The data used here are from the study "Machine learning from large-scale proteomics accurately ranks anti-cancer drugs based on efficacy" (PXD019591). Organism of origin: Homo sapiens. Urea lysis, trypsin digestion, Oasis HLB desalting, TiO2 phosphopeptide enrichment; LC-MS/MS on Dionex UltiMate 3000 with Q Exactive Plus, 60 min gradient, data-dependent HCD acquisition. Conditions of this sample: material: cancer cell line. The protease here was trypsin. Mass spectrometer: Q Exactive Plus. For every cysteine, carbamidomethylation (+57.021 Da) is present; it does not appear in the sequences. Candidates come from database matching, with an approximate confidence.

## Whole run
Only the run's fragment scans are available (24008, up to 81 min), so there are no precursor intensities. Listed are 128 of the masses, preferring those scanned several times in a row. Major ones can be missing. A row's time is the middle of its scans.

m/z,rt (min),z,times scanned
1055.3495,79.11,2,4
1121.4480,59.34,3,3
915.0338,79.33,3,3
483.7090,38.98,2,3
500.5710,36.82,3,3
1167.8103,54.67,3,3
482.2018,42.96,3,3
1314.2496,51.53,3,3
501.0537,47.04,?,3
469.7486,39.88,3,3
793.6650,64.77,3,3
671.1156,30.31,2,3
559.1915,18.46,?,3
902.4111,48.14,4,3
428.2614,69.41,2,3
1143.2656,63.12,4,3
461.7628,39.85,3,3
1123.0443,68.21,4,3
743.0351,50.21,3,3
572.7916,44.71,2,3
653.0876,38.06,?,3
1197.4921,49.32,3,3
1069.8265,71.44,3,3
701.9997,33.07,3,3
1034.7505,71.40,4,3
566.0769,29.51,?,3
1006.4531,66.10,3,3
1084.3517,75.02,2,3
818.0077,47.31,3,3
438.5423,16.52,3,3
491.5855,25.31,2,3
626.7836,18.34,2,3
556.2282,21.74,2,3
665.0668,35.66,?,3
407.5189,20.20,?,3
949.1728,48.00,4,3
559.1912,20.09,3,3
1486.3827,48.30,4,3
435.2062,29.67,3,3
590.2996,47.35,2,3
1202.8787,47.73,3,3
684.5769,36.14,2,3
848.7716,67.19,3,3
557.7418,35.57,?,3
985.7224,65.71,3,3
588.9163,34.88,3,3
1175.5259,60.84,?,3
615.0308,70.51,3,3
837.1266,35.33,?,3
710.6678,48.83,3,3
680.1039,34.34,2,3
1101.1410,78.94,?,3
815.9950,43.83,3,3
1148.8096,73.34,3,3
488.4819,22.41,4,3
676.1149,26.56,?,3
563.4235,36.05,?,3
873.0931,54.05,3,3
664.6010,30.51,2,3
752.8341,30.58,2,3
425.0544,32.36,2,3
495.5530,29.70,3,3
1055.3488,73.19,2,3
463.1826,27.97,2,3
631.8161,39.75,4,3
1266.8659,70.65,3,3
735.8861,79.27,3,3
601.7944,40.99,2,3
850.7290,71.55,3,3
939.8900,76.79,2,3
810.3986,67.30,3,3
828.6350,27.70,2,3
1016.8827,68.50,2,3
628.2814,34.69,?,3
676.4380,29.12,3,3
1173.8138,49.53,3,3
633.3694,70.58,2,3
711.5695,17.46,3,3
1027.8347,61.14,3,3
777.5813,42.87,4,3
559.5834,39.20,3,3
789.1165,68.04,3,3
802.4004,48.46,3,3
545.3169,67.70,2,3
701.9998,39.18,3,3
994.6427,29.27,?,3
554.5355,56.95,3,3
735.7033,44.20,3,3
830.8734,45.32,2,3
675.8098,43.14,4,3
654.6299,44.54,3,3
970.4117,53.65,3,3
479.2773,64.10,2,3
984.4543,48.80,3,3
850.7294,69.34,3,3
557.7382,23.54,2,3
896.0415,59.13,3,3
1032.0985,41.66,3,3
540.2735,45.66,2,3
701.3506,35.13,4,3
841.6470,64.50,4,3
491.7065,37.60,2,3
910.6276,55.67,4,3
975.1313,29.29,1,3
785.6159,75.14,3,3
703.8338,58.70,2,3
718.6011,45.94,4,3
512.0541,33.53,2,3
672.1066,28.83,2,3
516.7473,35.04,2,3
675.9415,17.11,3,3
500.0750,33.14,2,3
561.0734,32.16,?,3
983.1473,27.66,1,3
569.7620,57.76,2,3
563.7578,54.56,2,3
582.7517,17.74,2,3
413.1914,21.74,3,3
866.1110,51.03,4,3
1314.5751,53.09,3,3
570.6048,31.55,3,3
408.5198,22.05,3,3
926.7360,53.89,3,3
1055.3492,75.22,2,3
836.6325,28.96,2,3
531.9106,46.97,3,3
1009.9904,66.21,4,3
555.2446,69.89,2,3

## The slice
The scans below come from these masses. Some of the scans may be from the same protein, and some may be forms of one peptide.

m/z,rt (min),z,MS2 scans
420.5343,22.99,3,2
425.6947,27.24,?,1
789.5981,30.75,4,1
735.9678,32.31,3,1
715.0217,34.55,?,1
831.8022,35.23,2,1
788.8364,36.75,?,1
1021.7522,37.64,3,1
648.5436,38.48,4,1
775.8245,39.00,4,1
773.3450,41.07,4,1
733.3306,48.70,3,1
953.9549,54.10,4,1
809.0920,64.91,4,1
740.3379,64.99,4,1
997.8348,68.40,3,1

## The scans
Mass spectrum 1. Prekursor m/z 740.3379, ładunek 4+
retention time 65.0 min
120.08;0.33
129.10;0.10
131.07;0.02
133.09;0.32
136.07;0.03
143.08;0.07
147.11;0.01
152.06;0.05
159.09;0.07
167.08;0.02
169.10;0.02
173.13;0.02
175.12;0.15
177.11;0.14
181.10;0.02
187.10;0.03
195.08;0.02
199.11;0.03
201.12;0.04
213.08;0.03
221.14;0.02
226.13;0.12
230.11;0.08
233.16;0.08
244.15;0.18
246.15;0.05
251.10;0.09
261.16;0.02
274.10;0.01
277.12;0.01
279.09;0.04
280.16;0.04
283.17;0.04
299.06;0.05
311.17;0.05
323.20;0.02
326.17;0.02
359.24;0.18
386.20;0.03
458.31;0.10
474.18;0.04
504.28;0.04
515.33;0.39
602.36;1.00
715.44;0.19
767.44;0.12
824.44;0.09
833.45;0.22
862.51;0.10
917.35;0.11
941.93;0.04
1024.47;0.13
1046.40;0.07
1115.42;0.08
Possible identities:
1. DKDDQEWES[Phospho]PS[Phospho]PPKPTVFISGVIAR	0.75
2. DKDDQEWES[Phospho]PSPPKPT[Phospho]VFISGVIAR	0.15
3. DKDDQEWESPS[Phospho]PPKPT[Phospho]VFISGVIAR	0.10
The doubt is over which residue is modified.
Peaks accounted for (best match): {"120.08": "immonium F", "173.13": "internal TV-CO", "175.12": "y1", "181.10": "internal PT-H2O", "199.11": "internal PT", "201.12": "internal TV", "233.16": "internal FI-CO", "246.15": "y2", "261.16": "internal FI", "323.20": "internal PPK", "359.24": "y3", "458.31": "y4", "474.18": "b4", "515.33": "y5", "602.36": "y6", "715.44": "y7", "862.51": "y8", "917.35": "b7", "1046.40": "b8", "1115.42": "b9-H3PO4"}

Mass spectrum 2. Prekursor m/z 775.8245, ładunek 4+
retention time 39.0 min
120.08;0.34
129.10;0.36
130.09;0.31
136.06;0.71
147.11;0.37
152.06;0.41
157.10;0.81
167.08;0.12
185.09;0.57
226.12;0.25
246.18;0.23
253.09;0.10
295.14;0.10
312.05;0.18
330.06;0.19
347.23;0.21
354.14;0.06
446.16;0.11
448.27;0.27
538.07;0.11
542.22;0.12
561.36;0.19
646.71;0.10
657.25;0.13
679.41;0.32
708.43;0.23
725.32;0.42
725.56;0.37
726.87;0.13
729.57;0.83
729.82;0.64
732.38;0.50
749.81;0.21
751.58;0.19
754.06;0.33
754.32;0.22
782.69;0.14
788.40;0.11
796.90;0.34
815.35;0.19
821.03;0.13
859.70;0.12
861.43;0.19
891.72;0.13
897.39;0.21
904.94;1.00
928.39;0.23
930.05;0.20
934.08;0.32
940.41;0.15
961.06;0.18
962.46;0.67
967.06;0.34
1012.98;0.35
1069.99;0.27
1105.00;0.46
Possible identities:
1. SPQNDDHS[Phospho]DTDSEENRDNQQFLTTVK	0.90
Peaks accounted for: {"120.08": "immonium F", "129.10": "y1-H2O", "130.09": "y1-NH3", "147.11": "y1", "157.10": "a2", "167.08": "b2-H2O", "185.09": "b2", "226.12": "internal PQ", "246.18": "y2", "253.09": "internal DH", "295.14": "b3-H2O", "347.23": "y3", "448.27": "y4", "542.22": "b5", "561.36": "y5", "646.71": "b11 2+", "657.25": "b6", "708.43": "y6", "732.38": "y12 2+", "754.06": "y25 4+", "754.32": "y25 4+ isotope", "788.40": "y13-NH3 2+", "796.90": "y13 2+", "815.35": "y20 3+", "861.43": "y14 2+", "904.94": "y15 2+", "930.05": "y23 3+", "962.46": "y16 2+", "1012.98": "y17 2+", "1105.00": "y19-H3PO4 2+"}

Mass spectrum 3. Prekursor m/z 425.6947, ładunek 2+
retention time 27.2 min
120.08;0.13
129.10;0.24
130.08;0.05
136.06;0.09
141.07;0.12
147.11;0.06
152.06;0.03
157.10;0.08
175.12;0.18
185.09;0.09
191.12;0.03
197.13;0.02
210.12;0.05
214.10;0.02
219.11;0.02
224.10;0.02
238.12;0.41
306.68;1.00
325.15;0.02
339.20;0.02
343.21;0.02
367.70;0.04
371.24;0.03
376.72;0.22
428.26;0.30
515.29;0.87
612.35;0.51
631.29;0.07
Possible identities:
1. S[Phospho]APSGPVR	0.99
Peaks accounted for: {"141.07": "b2-H3PO4", "157.10": "internal PS-CO", "175.12": "y1", "185.09": "internal PS", "197.13": "internal PV", "238.12": "b3-H3PO4", "306.68": "y6 2+", "325.15": "b4-H3PO4", "371.24": "y3", "428.26": "y4", "515.29": "y5", "612.35": "y6"}

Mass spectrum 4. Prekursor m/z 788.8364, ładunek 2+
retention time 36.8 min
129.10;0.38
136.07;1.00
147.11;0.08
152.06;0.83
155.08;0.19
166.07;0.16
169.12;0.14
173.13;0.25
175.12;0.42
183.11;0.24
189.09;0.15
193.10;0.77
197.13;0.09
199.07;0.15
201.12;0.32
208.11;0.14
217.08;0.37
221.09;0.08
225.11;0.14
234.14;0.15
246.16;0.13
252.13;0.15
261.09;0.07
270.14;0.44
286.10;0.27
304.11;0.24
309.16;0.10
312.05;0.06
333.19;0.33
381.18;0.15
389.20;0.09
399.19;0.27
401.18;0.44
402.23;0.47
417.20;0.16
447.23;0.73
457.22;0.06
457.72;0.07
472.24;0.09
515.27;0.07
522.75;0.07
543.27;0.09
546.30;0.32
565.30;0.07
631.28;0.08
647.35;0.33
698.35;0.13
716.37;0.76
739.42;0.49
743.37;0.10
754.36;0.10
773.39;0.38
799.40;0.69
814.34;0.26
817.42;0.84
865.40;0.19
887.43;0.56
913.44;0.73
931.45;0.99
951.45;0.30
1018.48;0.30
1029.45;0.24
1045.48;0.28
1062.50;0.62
Possible identities:
1. LSSEMNTS[Phospho]TVNSAR	0.95
Peaks accounted for: {"173.13": "a2", "175.12": "y1", "183.11": "b2-H2O", "201.12": "b2", "246.16": "y2", "270.14": "b3-H2O", "286.10": "internal SSE-H2O", "304.11": "internal SSE", "333.19": "y3", "389.20": "a4", "399.19": "b4-H2O", "417.20": "b4", "447.23": "y4", "546.30": "y5", "647.35": "y6", "716.37": "y7-H3PO4", "814.34": "y7", "817.42": "y8-H3PO4", "931.45": "y9-H3PO4", "1029.45": "y9", "1062.50": "y10-H3PO4"}

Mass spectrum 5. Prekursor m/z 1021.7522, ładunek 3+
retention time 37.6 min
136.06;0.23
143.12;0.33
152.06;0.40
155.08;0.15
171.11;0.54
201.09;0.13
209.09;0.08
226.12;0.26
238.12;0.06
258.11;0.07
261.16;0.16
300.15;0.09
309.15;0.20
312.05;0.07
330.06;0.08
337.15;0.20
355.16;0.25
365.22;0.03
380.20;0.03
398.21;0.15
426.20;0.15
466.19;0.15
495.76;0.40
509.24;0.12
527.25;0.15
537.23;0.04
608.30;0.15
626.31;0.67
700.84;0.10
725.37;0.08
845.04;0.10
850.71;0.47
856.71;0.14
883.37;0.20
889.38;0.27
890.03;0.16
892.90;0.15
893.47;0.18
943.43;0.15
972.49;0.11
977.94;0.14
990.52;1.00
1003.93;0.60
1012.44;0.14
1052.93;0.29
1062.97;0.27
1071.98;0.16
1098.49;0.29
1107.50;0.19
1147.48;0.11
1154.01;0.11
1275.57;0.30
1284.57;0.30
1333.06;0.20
Possible identities:
1. VAEPGAEATS[Phospho]STGEES[Phospho]GSEHPPAVPMHNK	0.20
2. VAEPGAEATSS[Phospho]TGEES[Phospho]GSEHPPAVPMHNK	0.20
3. VAEPGAEAT[Phospho]SSTGEES[Phospho]GSEHPPAVPMHNK	0.20
4. something else	0.40
The doubt is over which residue is modified.
Peaks accounted for (best match): {"143.12": "a2", "171.11": "b2", "226.12": "internal PGA", "258.11": "internal GAE", "261.16": "y2", "300.15": "b3", "355.16": "internal AEPG", "365.22": "internal PPAV", "398.21": "y3", "426.20": "internal PGAEA", "495.76": "y9 2+", "527.25": "internal PGAEAT", "626.31": "y5", "700.84": "y13 2+", "725.37": "y6", "892.90": "y17-H3PO4 2+", "943.43": "y18-H3PO4 2+", "990.52": "y9"}

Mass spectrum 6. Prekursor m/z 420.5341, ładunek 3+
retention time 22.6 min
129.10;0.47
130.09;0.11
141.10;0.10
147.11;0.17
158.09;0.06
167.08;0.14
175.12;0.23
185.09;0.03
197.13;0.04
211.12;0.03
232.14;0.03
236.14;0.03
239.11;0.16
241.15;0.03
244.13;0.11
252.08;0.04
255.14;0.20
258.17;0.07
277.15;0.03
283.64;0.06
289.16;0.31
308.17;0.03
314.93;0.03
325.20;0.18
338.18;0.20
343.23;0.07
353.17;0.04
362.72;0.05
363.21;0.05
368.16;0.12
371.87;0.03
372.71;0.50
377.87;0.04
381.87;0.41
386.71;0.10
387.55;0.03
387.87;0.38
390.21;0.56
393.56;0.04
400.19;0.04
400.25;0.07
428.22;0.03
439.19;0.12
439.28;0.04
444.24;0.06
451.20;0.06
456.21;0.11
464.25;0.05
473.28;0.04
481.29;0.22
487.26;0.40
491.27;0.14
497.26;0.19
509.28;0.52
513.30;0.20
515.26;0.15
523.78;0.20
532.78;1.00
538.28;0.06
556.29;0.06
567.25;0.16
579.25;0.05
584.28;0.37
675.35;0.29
Possible identities:
1. PARPSPS[Phospho]PTGGR	0.98
Peaks accounted for: {"141.10": "a2", "158.09": "y1-NH3", "167.08": "internal PS-H2O", "175.12": "y1", "185.09": "internal PS", "232.14": "y2", "244.13": "y5 2+", "255.14": "b5 2+", "289.16": "y3", "308.17": "b3-NH3", "325.20": "b3", "338.18": "b7-H3PO4 2+", "386.71": "b8-H3PO4 2+", "387.87": "precursor-H3PO4 3+", "390.21": "y4", "481.29": "a5", "487.26": "y5", "491.27": "b5-H2O", "497.26": "y10-H3PO4 2+", "509.28": "b5", "532.78": "y11-H3PO4 2+", "675.35": "b7-H3PO4"}

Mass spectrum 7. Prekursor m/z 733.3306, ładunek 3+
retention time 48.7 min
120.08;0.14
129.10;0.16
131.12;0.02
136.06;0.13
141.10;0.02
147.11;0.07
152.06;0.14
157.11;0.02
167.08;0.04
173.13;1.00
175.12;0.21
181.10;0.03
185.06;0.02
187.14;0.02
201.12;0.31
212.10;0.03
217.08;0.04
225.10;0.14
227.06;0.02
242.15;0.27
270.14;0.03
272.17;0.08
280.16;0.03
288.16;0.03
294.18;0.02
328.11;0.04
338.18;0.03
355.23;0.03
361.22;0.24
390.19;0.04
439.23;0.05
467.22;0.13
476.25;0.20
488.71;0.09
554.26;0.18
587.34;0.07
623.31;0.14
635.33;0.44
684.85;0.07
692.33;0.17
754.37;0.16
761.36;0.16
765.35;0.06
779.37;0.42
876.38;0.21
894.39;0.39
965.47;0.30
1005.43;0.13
Possible identities:
1. SLSEIHSPNIQDSS[Phospho]FDSVR	0.90
2. SLSEIHSPNIQDS[Phospho]SFDSVR	0.10
The doubt is over which residue is modified.
Peaks accounted for (best match): {"120.08": "immonium F", "157.11": "y1-H2O", "173.13": "a2", "175.12": "y1", "201.12": "b2", "212.10": "internal PN", "217.08": "internal SE", "242.15": "internal IQ", "270.14": "b3-H2O", "288.16": "b3", "338.18": "internal IHS", "361.22": "y3", "390.19": "y7-H3PO4 2+", "467.22": "internal SEIH", "476.25": "y4", "623.31": "y5", "692.33": "y6-H3PO4", "754.37": "b7", "779.37": "y7-H3PO4", "894.39": "y8-H3PO4", "965.47": "b9"}

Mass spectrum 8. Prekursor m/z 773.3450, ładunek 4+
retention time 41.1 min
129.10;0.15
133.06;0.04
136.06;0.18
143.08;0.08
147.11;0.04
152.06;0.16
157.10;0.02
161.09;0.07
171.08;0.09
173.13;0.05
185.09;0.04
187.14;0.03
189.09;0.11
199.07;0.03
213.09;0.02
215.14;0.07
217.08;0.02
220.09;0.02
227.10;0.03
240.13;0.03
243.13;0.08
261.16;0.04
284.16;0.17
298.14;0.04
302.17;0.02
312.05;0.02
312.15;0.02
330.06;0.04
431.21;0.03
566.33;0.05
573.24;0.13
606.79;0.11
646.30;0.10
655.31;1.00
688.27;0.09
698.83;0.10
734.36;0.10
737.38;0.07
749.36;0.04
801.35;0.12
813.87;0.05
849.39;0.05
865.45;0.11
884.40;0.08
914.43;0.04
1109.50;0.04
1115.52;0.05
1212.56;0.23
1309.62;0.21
Possible identities:
1. STLESEKPGS[Phospho]PEAAETSPPSNIIDHCEK	0.95
Peaks accounted for: {"129.10": "y1-H2O", "143.08": "internal AA", "147.11": "y1", "157.10": "internal SP-CO", "161.09": "a2", "171.08": "b2-H2O", "185.09": "internal SP", "187.14": "internal TL-CO", "189.09": "b2", "199.07": "internal ES-H2O", "215.14": "internal TL", "217.08": "internal ES", "227.10": "internal PE", "243.13": "internal LE", "284.16": "b3-H2O", "298.14": "internal PEA", "302.17": "b3", "431.21": "b4", "573.24": "y4", "606.79": "y10 2+", "646.30": "y11-H2O 2+", "655.31": "y11 2+", "688.27": "y5", "698.83": "y12 2+", "749.36": "y13 2+", "801.35": "y6", "813.87": "y14 2+", "849.39": "y15 2+", "914.43": "y7", "1109.50": "y21-H3PO4 2+", "1115.52": "y9", "1212.56": "y10", "1309.62": "y11"}

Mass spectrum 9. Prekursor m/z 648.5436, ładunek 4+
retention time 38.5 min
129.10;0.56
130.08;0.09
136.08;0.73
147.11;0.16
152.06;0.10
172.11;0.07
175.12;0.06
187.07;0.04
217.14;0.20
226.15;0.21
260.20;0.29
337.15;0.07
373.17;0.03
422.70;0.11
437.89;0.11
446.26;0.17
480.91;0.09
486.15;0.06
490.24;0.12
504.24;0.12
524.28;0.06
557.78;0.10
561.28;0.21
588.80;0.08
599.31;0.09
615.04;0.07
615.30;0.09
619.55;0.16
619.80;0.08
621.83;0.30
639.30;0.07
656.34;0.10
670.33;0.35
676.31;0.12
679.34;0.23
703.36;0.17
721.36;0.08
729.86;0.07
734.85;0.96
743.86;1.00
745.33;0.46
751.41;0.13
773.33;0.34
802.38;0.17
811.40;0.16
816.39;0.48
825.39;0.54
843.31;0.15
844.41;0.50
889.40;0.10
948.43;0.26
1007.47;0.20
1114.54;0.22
Possible identities:
1. EDKPKPVRDEYEYVS[Phospho]DDGELK	0.99
Peaks accounted for: {"129.10": "y1-H2O", "130.08": "y1-NH3", "136.08": "immonium Y", "147.11": "y1", "187.07": "internal GE", "260.20": "y2", "373.17": "b3", "422.70": "y8-H3PO4 2+", "446.26": "y4", "504.24": "y9-H3PO4 2+", "524.28": "b9-H2O 2+", "561.28": "y5", "588.80": "b10-H2O 2+", "670.33": "b11-H2O 2+", "676.31": "y6", "679.34": "b11 2+", "734.85": "b12-H2O 2+", "743.86": "b12 2+", "745.33": "y7-H3PO4", "816.39": "b13-H2O 2+", "825.39": "b13 2+", "843.31": "y7", "844.41": "y8-H3PO4", "948.43": "y16-H3PO4 2+", "1007.47": "y9-H3PO4"}

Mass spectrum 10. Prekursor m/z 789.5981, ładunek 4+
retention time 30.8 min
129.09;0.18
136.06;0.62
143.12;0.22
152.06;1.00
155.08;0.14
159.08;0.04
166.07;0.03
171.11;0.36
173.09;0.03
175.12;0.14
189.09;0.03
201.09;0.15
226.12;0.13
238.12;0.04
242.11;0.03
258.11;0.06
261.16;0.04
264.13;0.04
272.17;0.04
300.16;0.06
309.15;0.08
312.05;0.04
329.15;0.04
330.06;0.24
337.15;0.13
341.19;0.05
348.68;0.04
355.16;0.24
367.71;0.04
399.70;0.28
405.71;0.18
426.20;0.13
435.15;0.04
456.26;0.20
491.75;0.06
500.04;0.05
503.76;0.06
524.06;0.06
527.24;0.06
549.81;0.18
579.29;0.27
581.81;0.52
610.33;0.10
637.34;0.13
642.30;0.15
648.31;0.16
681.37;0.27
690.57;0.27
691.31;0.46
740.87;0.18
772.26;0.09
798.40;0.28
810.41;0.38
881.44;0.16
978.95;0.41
Possible identities:
1. RVAEPGAEATSSTGEES[Phospho]GSEHPPAVPM[Oxidation]HNK	0.20
2. RVAEPGAEATSSTGEESGS[Phospho]EHPPAVPM[Oxidation]HNK	0.20
3. RVAEPGAEATS[Phospho]STGEESGSEHPPAVPM[Oxidation]HNK	0.20
4. RVAEPGAEATSS[Phospho]TGEESGSEHPPAVPM[Oxidation]HNK	0.20
5. something else	0.20
The doubt is over which residue is modified.
Peaks accounted for (best match): {"261.16": "y2", "341.19": "b7 2+", "405.71": "b8 2+", "456.26": "b4", "491.75": "b10 2+", "503.76": "y9 2+", "527.24": "y4-H2O", "610.33": "b6", "642.30": "y5", "681.37": "b7", "810.41": "b8", "881.44": "b9"}

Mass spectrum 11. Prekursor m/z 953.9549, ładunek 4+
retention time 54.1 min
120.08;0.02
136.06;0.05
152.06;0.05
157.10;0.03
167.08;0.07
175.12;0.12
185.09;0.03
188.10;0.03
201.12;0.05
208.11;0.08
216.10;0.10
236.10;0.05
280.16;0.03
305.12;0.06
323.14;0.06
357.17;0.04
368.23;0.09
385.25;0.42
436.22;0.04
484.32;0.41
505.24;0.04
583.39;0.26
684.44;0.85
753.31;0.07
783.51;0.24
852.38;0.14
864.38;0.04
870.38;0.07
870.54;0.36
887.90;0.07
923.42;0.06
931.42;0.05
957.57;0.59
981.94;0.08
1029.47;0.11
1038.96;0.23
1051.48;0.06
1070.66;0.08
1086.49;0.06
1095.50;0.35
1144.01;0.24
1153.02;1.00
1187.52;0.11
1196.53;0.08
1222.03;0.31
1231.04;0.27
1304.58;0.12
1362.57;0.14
Possible identities:
1. NTAAEEHVAQGDATLEHSTNLDSS[Phospho]PSLSSVTVVPLR	0.90
2. NTAAEEHVAQGDATLEHSTNLDS[Phospho]SPSLSSVTVVPLR	0.05
The doubt is over which residue is modified.
Peaks accounted for (best match): {"157.10": "internal PS-CO", "167.08": "internal PS-H2O", "175.12": "y1", "185.09": "internal PS", "188.10": "a2", "201.12": "internal SL", "216.10": "b2", "368.23": "y3-NH3", "385.25": "y3", "484.32": "y4", "583.39": "y5", "684.44": "y6", "753.31": "b7", "783.51": "y7", "852.38": "b8", "870.54": "y8", "887.90": "b17 2+", "923.42": "b9", "931.42": "b18 2+", "957.57": "y9", "981.94": "b19 2+", "1038.96": "b20 2+", "1051.48": "b10", "1070.66": "y10", "1086.49": "b21-H2O 2+", "1095.50": "b21 2+", "1144.01": "b22-H2O 2+", "1153.02": "b22 2+", "1187.52": "b23-H2O 2+", "1196.53": "b23 2+", "1231.04": "b24-H3PO4 2+"}

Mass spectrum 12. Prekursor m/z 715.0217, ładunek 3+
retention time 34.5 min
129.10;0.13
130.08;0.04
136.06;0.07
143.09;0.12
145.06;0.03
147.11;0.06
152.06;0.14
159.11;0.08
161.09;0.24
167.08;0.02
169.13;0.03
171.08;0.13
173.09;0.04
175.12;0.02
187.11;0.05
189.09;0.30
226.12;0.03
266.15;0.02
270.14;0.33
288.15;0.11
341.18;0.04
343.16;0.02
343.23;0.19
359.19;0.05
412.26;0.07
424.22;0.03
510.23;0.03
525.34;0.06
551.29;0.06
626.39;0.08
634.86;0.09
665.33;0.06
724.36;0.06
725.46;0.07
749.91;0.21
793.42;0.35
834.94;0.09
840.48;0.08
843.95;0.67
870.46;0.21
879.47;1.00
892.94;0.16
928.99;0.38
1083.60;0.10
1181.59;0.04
Possible identities:
1. TSVATSTEGKDKDVTLS[Phospho]PVK	0.99
Peaks accounted for: {"129.10": "y1-H2O", "130.08": "y1-NH3", "147.11": "y1", "159.11": "internal SV-CO", "161.09": "a2", "171.08": "b2-H2O", "173.09": "internal AT", "187.11": "internal SV", "189.09": "b2", "270.14": "b3-H2O", "288.15": "b3", "341.18": "b4-H2O", "343.23": "y3", "359.19": "b4", "412.26": "y4-H3PO4", "510.23": "y4", "525.34": "y5-H3PO4", "626.39": "y6-H3PO4", "634.86": "y12-H3PO4 2+", "724.36": "y6", "725.46": "y7-H3PO4", "749.91": "y14-H3PO4 2+", "793.42": "y15-H3PO4 2+", "840.48": "y8-H3PO4", "843.95": "y16-H3PO4 2+", "879.47": "y17-H3PO4 2+", "892.94": "y16 2+", "1083.60": "y10-H3PO4", "1181.59": "y10"}

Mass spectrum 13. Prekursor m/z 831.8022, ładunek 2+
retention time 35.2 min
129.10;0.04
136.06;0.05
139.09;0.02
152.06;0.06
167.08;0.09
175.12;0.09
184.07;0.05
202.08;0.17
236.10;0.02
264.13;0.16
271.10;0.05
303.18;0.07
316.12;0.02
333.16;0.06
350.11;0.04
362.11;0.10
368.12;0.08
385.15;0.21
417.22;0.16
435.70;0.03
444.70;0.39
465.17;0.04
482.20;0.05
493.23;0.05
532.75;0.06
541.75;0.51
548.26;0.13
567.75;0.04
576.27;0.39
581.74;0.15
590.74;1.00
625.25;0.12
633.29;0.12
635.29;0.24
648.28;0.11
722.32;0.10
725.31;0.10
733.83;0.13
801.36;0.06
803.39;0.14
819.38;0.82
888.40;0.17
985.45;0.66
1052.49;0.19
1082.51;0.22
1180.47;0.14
Possible identities:
1. NSNS[Phospho]PPS[Phospho]PSSMNQR	0.99
Peaks accounted for: {"175.12": "y1", "184.07": "b2-H2O", "202.08": "b2", "303.18": "y2", "316.12": "b3", "362.11": "internal S[Phospho]PP", "385.15": "b4-H3PO4", "417.22": "y3", "444.70": "y8-H3PO4 2+", "482.20": "b5-H3PO4", "493.23": "y9-H3PO4 2+", "541.75": "y10-H3PO4 2+", "548.26": "y4", "581.74": "y10-H2O 2+", "590.74": "y10 2+", "625.25": "y11-H3PO4 2+", "635.29": "y5", "722.32": "y6", "801.36": "y7-H2O", "819.38": "y7", "888.40": "y8-H3PO4", "985.45": "y9-H3PO4", "1082.51": "y10-H3PO4", "1180.47": "y10"}

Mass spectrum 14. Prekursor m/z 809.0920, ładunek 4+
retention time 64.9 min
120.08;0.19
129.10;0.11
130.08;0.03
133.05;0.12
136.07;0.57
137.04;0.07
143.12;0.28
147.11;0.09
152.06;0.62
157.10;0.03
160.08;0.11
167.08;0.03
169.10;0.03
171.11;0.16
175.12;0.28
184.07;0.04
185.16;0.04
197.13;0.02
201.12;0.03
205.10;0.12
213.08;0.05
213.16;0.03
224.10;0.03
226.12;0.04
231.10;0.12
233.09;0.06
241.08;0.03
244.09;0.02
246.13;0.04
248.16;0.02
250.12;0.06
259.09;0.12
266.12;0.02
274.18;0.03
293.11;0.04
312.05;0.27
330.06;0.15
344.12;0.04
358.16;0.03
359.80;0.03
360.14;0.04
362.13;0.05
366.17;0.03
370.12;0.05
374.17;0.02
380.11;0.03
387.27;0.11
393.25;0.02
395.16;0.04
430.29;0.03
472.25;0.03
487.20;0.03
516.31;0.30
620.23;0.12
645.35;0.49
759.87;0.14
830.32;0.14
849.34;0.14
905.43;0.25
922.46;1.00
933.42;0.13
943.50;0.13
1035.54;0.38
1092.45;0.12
Possible identities:
1. MTEEEVEMLVAGHEDS[Phospho]NGCINYEELVR	0.90
Peaks accounted for: {"143.12": "internal VA-CO", "171.11": "internal VA", "175.12": "y1", "185.16": "internal LV-CO", "205.10": "a2", "213.08": "internal TE-H2O", "213.16": "internal LV", "231.10": "internal TE", "233.09": "b2", "241.08": "internal EE-H2O", "259.09": "internal EE", "266.12": "internal AGH", "274.18": "y2", "293.11": "internal YE", "344.12": "b3-H2O", "360.14": "internal TEE", "362.13": "b3", "374.17": "internal EML", "387.27": "y3", "487.20": "internal EEEV", "516.31": "y4", "645.35": "y5", "830.32": "b7-H2O", "905.43": "y7-NH3", "922.46": "y7", "1035.54": "y8", "1092.45": "b9"}

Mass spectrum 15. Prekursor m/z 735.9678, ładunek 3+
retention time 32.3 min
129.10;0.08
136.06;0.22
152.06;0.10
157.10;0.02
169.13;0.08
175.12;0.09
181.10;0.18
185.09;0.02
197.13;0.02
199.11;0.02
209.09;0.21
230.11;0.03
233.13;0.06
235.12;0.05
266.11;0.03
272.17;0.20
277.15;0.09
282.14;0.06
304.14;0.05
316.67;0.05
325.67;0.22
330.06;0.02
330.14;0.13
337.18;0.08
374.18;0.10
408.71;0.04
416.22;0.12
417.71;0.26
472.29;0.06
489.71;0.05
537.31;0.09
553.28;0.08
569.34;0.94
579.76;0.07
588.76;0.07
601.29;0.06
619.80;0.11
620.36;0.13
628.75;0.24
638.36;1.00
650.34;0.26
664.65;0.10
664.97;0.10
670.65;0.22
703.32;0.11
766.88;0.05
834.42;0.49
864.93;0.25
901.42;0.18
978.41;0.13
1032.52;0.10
Possible identities:
1. [Gln->pyro-Glu]-QPPYS[Phospho]PHHS[Phospho]PTPSPHGSPR	0.85
2. [Gln->pyro-Glu]-QPPY[Phospho]SPHHS[Phospho]PTPSPHGSPR	0.10
The doubt is over which residue is modified.
Peaks accounted for (best match): {"175.12": "y1", "181.10": "a2", "209.09": "b2", "272.17": "y2", "277.15": "y5 2+", "316.67": "y6-H2O 2+", "325.67": "y6 2+", "408.71": "y8-H2O 2+", "416.22": "y4", "417.71": "y8 2+", "553.28": "y5", "619.80": "y12-H3PO4 2+", "650.34": "y6", "834.42": "y8", "1032.52": "y10"}

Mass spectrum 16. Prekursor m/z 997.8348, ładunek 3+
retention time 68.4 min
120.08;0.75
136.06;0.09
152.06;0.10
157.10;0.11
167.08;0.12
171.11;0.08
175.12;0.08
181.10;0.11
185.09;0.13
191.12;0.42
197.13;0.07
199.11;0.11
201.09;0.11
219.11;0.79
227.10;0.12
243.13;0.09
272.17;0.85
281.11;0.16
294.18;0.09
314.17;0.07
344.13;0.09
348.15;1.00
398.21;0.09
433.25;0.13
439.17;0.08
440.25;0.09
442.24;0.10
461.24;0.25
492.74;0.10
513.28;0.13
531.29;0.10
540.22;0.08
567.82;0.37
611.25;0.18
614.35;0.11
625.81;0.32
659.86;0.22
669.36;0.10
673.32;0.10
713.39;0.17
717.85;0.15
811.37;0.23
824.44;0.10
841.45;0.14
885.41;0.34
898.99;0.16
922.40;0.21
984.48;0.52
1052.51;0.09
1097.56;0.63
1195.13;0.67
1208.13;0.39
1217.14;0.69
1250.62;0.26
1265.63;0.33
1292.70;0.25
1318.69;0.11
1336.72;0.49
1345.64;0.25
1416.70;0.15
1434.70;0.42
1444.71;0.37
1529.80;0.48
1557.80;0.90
Possible identities:
1. FAELPEFRPEEVLPSPTLQSLATS[Phospho]PR	0.95
Peaks accounted for: {"120.08": "immonium F", "157.10": "internal PS-CO", "167.08": "internal PS-H2O", "171.11": "internal PT-CO", "175.12": "y1", "181.10": "internal PT-H2O", "185.09": "internal PS", "191.12": "a2", "199.11": "internal PT", "201.09": "internal AE", "219.11": "b2", "227.10": "internal PE", "243.13": "internal EL", "272.17": "y2", "314.17": "internal AEL", "348.15": "b3", "433.25": "a4", "439.17": "y3", "440.25": "internal PTLQ", "442.24": "y4-H3PO4", "461.24": "b4", "513.28": "y5-H3PO4", "540.22": "y4", "611.25": "y5", "625.81": "y11 2+", "673.32": "b11 2+", "713.39": "y7-H3PO4", "717.85": "y13 2+", "811.37": "y7", "841.45": "y8-H3PO4", "922.40": "y8-NH3", "1052.51": "y9", "1217.14": "y22-H3PO4 2+", "1250.62": "y11", "1336.72": "y13-H3PO4", "1345.64": "b11", "1434.70": "y13", "1444.71": "b12", "1529.80": "a13", "1557.80": "b13"}

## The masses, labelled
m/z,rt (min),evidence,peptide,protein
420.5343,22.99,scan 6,PARPSPS[Phospho]PTGGR,CCDC61
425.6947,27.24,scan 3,S[Phospho]APSGPVR,RBMX
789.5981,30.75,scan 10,RVAEPGAEATSSTGEES[Phospho]GSEHPPAVPM[Oxidation]HNK (only a guess),"RRP1B, if the peptide is right"
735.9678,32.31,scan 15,[Gln->pyro-Glu]-QPPYS[Phospho]PHHS[Phospho]PTPSPHGSPR (site uncertain),NFATC1
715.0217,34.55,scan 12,TSVATSTEGKDKDVTLS[Phospho]PVK,BOD1L1
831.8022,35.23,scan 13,NSNS[Phospho]PPS[Phospho]PSSMNQR,IRF2BP2
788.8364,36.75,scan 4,LSSEMNTS[Phospho]TVNSAR,LMNB1
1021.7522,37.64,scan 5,VAEPGAEATS[Phospho]STGEES[Phospho]GSEHPPAVPMHNK (only a guess),"RRP1B, if the peptide is right"
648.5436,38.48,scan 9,EDKPKPVRDEYEYVS[Phospho]DDGELK,PHF2
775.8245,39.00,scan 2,SPQNDDHS[Phospho]DTDSEENRDNQQFLTTVK,PARG
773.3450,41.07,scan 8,STLESEKPGS[Phospho]PEAAETSPPSNIIDHCEK,RSF1
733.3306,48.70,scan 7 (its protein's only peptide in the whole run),SLSEIHSPNIQDSS[Phospho]FDSVR (site uncertain),SGO2 (rests on one peptide)
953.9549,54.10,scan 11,NTAAEEHVAQGDATLEHSTNLDSS[Phospho]PSLSSVTVVPLR (site uncertain),BOD1L1
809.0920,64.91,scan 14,MTEEEVEMLVAGHEDS[Phospho]NGCINYEELVR,a variant or close relative of MYL6
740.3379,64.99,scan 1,DKDDQEWES[Phospho]PS[Phospho]PPKPTVFISGVIAR (site uncertain),DAP
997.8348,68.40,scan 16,FAELPEFRPEEVLPSPTLQSLATS[Phospho]PR,CIC

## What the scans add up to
- Scans 11 and 12: 2 peptides of Biorientation of chromosomes in cell division protein 1-like 1 (BOD1L1, Q8NFC6). These scans cover residues 1258-1293 and 1515-1534 of its 3051 residues.